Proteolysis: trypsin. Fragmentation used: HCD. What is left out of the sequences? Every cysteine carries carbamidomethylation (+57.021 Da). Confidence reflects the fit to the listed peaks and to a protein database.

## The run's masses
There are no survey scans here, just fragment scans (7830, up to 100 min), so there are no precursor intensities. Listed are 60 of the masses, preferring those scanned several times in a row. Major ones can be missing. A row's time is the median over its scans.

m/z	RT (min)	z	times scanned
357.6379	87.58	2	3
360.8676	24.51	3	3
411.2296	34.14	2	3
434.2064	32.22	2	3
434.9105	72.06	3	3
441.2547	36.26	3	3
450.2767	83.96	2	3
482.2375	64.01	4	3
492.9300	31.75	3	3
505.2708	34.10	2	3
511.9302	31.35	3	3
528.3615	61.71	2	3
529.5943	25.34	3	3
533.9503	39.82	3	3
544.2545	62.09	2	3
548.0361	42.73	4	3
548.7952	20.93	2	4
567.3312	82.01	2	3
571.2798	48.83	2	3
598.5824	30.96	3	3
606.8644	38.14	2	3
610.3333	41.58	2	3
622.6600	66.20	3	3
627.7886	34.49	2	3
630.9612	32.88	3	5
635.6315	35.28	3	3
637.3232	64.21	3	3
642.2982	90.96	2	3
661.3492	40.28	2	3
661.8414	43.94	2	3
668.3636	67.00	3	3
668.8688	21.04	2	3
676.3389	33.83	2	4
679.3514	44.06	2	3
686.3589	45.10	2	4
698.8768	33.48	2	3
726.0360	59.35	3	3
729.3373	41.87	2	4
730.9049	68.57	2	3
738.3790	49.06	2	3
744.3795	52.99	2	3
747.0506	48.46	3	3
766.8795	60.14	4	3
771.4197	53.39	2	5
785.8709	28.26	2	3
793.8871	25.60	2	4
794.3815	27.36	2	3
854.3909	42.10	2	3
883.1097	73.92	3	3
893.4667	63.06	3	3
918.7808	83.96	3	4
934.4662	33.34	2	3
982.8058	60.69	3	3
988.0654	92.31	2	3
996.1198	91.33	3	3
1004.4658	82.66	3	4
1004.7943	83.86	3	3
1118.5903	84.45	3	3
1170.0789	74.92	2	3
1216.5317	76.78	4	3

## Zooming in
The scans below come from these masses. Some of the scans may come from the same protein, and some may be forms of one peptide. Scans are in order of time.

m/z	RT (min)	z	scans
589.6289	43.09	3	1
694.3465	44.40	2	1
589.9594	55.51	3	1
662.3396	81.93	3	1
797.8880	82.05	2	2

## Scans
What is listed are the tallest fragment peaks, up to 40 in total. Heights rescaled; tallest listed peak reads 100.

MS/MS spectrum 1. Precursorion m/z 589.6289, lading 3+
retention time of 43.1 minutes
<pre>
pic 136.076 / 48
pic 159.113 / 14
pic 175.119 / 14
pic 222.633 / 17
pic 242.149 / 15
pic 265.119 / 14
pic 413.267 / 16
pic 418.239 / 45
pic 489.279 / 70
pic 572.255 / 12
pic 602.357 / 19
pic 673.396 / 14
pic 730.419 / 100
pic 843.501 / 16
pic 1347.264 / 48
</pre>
Best match: NGSDYSATQIGALAGVSR
How sure: probable, 90%
Assignments:
175.119,y1
418.239,y4
489.279,y5
602.357,y6
673.396,y7
730.419,y8
843.501,y9
242.149,internal QI
136.076,imm Y

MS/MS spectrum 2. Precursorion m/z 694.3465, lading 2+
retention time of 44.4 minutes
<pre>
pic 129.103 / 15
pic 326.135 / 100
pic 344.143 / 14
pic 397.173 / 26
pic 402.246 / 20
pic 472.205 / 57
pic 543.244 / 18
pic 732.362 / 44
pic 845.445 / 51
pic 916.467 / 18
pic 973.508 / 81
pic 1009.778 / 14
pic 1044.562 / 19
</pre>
Best match: [Formyl]-DVTAGAIQSDINR
How sure: probable, 90%
Assignments:
402.246,y3
732.362,y6
845.445,y7
916.467,y8
973.508,y9
1044.562,y10
344.143,b3
472.205,b5
543.244,b6
326.135,b3-H2O
397.173,b4-H2O

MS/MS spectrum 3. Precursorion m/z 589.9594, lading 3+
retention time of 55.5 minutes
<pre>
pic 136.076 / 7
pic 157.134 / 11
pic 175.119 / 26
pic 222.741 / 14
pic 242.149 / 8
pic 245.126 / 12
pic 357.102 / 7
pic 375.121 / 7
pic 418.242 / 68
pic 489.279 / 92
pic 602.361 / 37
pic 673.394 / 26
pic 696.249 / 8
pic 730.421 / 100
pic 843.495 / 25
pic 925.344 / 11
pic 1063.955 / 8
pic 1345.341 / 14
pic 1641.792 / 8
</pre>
Compared with scan 1, this peptide measures about 0.99 Da heavier. The peaks in common include that scan's y1, y4, y5, y6, y7, y8 and y9.
Best match: N[Deamidated]GSDYSATQIGALAGVSR
How sure: probable, 95%
Assignments:
175.119,y1
418.242,y4
489.279,y5
602.361,y6
673.394,y7
730.421,y8
843.495,y9
375.121,b4
696.249,b7
925.344,b9
245.126,y2-NH3
357.102,b4-H2O
242.149,internal QI
136.076,imm Y

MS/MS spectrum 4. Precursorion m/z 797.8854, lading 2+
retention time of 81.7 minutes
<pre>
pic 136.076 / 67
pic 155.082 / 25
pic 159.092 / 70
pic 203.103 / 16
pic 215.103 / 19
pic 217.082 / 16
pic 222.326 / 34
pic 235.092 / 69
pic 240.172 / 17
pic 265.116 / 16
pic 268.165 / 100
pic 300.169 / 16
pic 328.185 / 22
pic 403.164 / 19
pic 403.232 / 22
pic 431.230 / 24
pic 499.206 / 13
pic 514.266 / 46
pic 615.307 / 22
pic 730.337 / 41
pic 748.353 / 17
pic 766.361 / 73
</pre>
Best match: VDIWTDVPGIYTTD
How sure: secure, 99%
Assignments:
235.092,y2
499.206,y4
766.361,y7
215.103,b2
328.185,b3
514.266,b4
615.307,b5
730.337,b6
217.082,y2-H2O
748.353,y7-H2O
155.082,internal PG
203.103,internal TT
265.116,internal YT
268.165,internal PGI
300.169,internal IW
431.230,internal PGIY
136.076,imm Y
159.092,imm W

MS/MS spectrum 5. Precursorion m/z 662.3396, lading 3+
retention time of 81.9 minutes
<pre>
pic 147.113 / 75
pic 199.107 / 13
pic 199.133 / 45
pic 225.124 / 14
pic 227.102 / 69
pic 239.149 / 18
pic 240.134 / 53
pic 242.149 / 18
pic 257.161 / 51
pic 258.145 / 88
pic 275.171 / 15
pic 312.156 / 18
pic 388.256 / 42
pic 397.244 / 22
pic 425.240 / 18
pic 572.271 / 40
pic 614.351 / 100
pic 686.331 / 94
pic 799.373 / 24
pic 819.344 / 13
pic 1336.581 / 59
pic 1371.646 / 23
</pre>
Best match: EVQVNVTAIEEAQADLQK
How sure: outside chance, 30%
Runners-up: anything else (favoured, 70%)
Assignments:
147.113,y1
275.171,y2
388.256,y3
257.161,y2-H2O
258.145,y2-NH3

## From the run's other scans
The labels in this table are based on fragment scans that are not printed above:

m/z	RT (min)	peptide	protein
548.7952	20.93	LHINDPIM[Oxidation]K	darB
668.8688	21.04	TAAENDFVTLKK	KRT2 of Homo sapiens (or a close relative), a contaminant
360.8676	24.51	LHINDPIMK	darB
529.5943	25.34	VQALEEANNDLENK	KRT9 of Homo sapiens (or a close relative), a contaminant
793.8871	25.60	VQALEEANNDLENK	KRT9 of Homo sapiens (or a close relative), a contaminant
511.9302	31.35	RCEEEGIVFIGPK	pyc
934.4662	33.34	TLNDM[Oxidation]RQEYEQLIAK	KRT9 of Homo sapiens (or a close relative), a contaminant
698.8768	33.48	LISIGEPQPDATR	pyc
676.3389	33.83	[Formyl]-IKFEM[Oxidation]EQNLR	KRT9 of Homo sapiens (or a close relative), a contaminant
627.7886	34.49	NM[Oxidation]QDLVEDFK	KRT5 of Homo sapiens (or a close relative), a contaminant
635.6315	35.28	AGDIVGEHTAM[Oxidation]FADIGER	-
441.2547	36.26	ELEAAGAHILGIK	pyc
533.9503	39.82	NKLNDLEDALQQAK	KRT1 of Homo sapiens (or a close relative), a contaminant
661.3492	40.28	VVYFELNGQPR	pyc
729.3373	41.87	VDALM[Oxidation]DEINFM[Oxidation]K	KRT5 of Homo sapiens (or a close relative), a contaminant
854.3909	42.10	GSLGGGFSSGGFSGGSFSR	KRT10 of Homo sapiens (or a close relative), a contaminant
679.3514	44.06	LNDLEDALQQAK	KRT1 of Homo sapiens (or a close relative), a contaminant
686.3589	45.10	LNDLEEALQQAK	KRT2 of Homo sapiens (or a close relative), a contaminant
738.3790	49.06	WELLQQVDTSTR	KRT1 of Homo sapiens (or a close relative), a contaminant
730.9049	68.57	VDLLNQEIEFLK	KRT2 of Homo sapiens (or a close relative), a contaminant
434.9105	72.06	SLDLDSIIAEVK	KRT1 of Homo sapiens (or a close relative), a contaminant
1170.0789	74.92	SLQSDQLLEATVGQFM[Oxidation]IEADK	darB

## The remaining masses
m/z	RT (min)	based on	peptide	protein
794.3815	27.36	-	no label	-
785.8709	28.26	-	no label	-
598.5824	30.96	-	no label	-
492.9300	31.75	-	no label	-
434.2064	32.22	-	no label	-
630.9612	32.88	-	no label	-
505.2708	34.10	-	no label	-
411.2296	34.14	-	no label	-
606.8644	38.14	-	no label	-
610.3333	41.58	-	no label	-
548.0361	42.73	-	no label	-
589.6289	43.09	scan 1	NGSDYSATQIGALAGVSR	-
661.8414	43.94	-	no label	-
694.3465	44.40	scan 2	[Formyl]-DVTAGAIQSDINR	-
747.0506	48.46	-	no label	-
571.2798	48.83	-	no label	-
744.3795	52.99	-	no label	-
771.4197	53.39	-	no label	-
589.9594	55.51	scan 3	N[Deamidated]GSDYSATQIGALAGVSR	-
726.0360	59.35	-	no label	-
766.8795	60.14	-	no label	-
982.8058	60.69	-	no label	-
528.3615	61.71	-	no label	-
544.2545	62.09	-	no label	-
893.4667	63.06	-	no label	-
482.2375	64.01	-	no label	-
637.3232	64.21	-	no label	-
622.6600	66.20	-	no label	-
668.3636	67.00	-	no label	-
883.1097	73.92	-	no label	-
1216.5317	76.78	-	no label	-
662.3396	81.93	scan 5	EVQVNVTAIEEAQADLQK (only a guess)	-
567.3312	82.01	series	probably an ethoxylated polymer, in a series 44.026 Da apart in neutral mass	-
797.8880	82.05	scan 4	VDIWTDVPGIYTTD	-
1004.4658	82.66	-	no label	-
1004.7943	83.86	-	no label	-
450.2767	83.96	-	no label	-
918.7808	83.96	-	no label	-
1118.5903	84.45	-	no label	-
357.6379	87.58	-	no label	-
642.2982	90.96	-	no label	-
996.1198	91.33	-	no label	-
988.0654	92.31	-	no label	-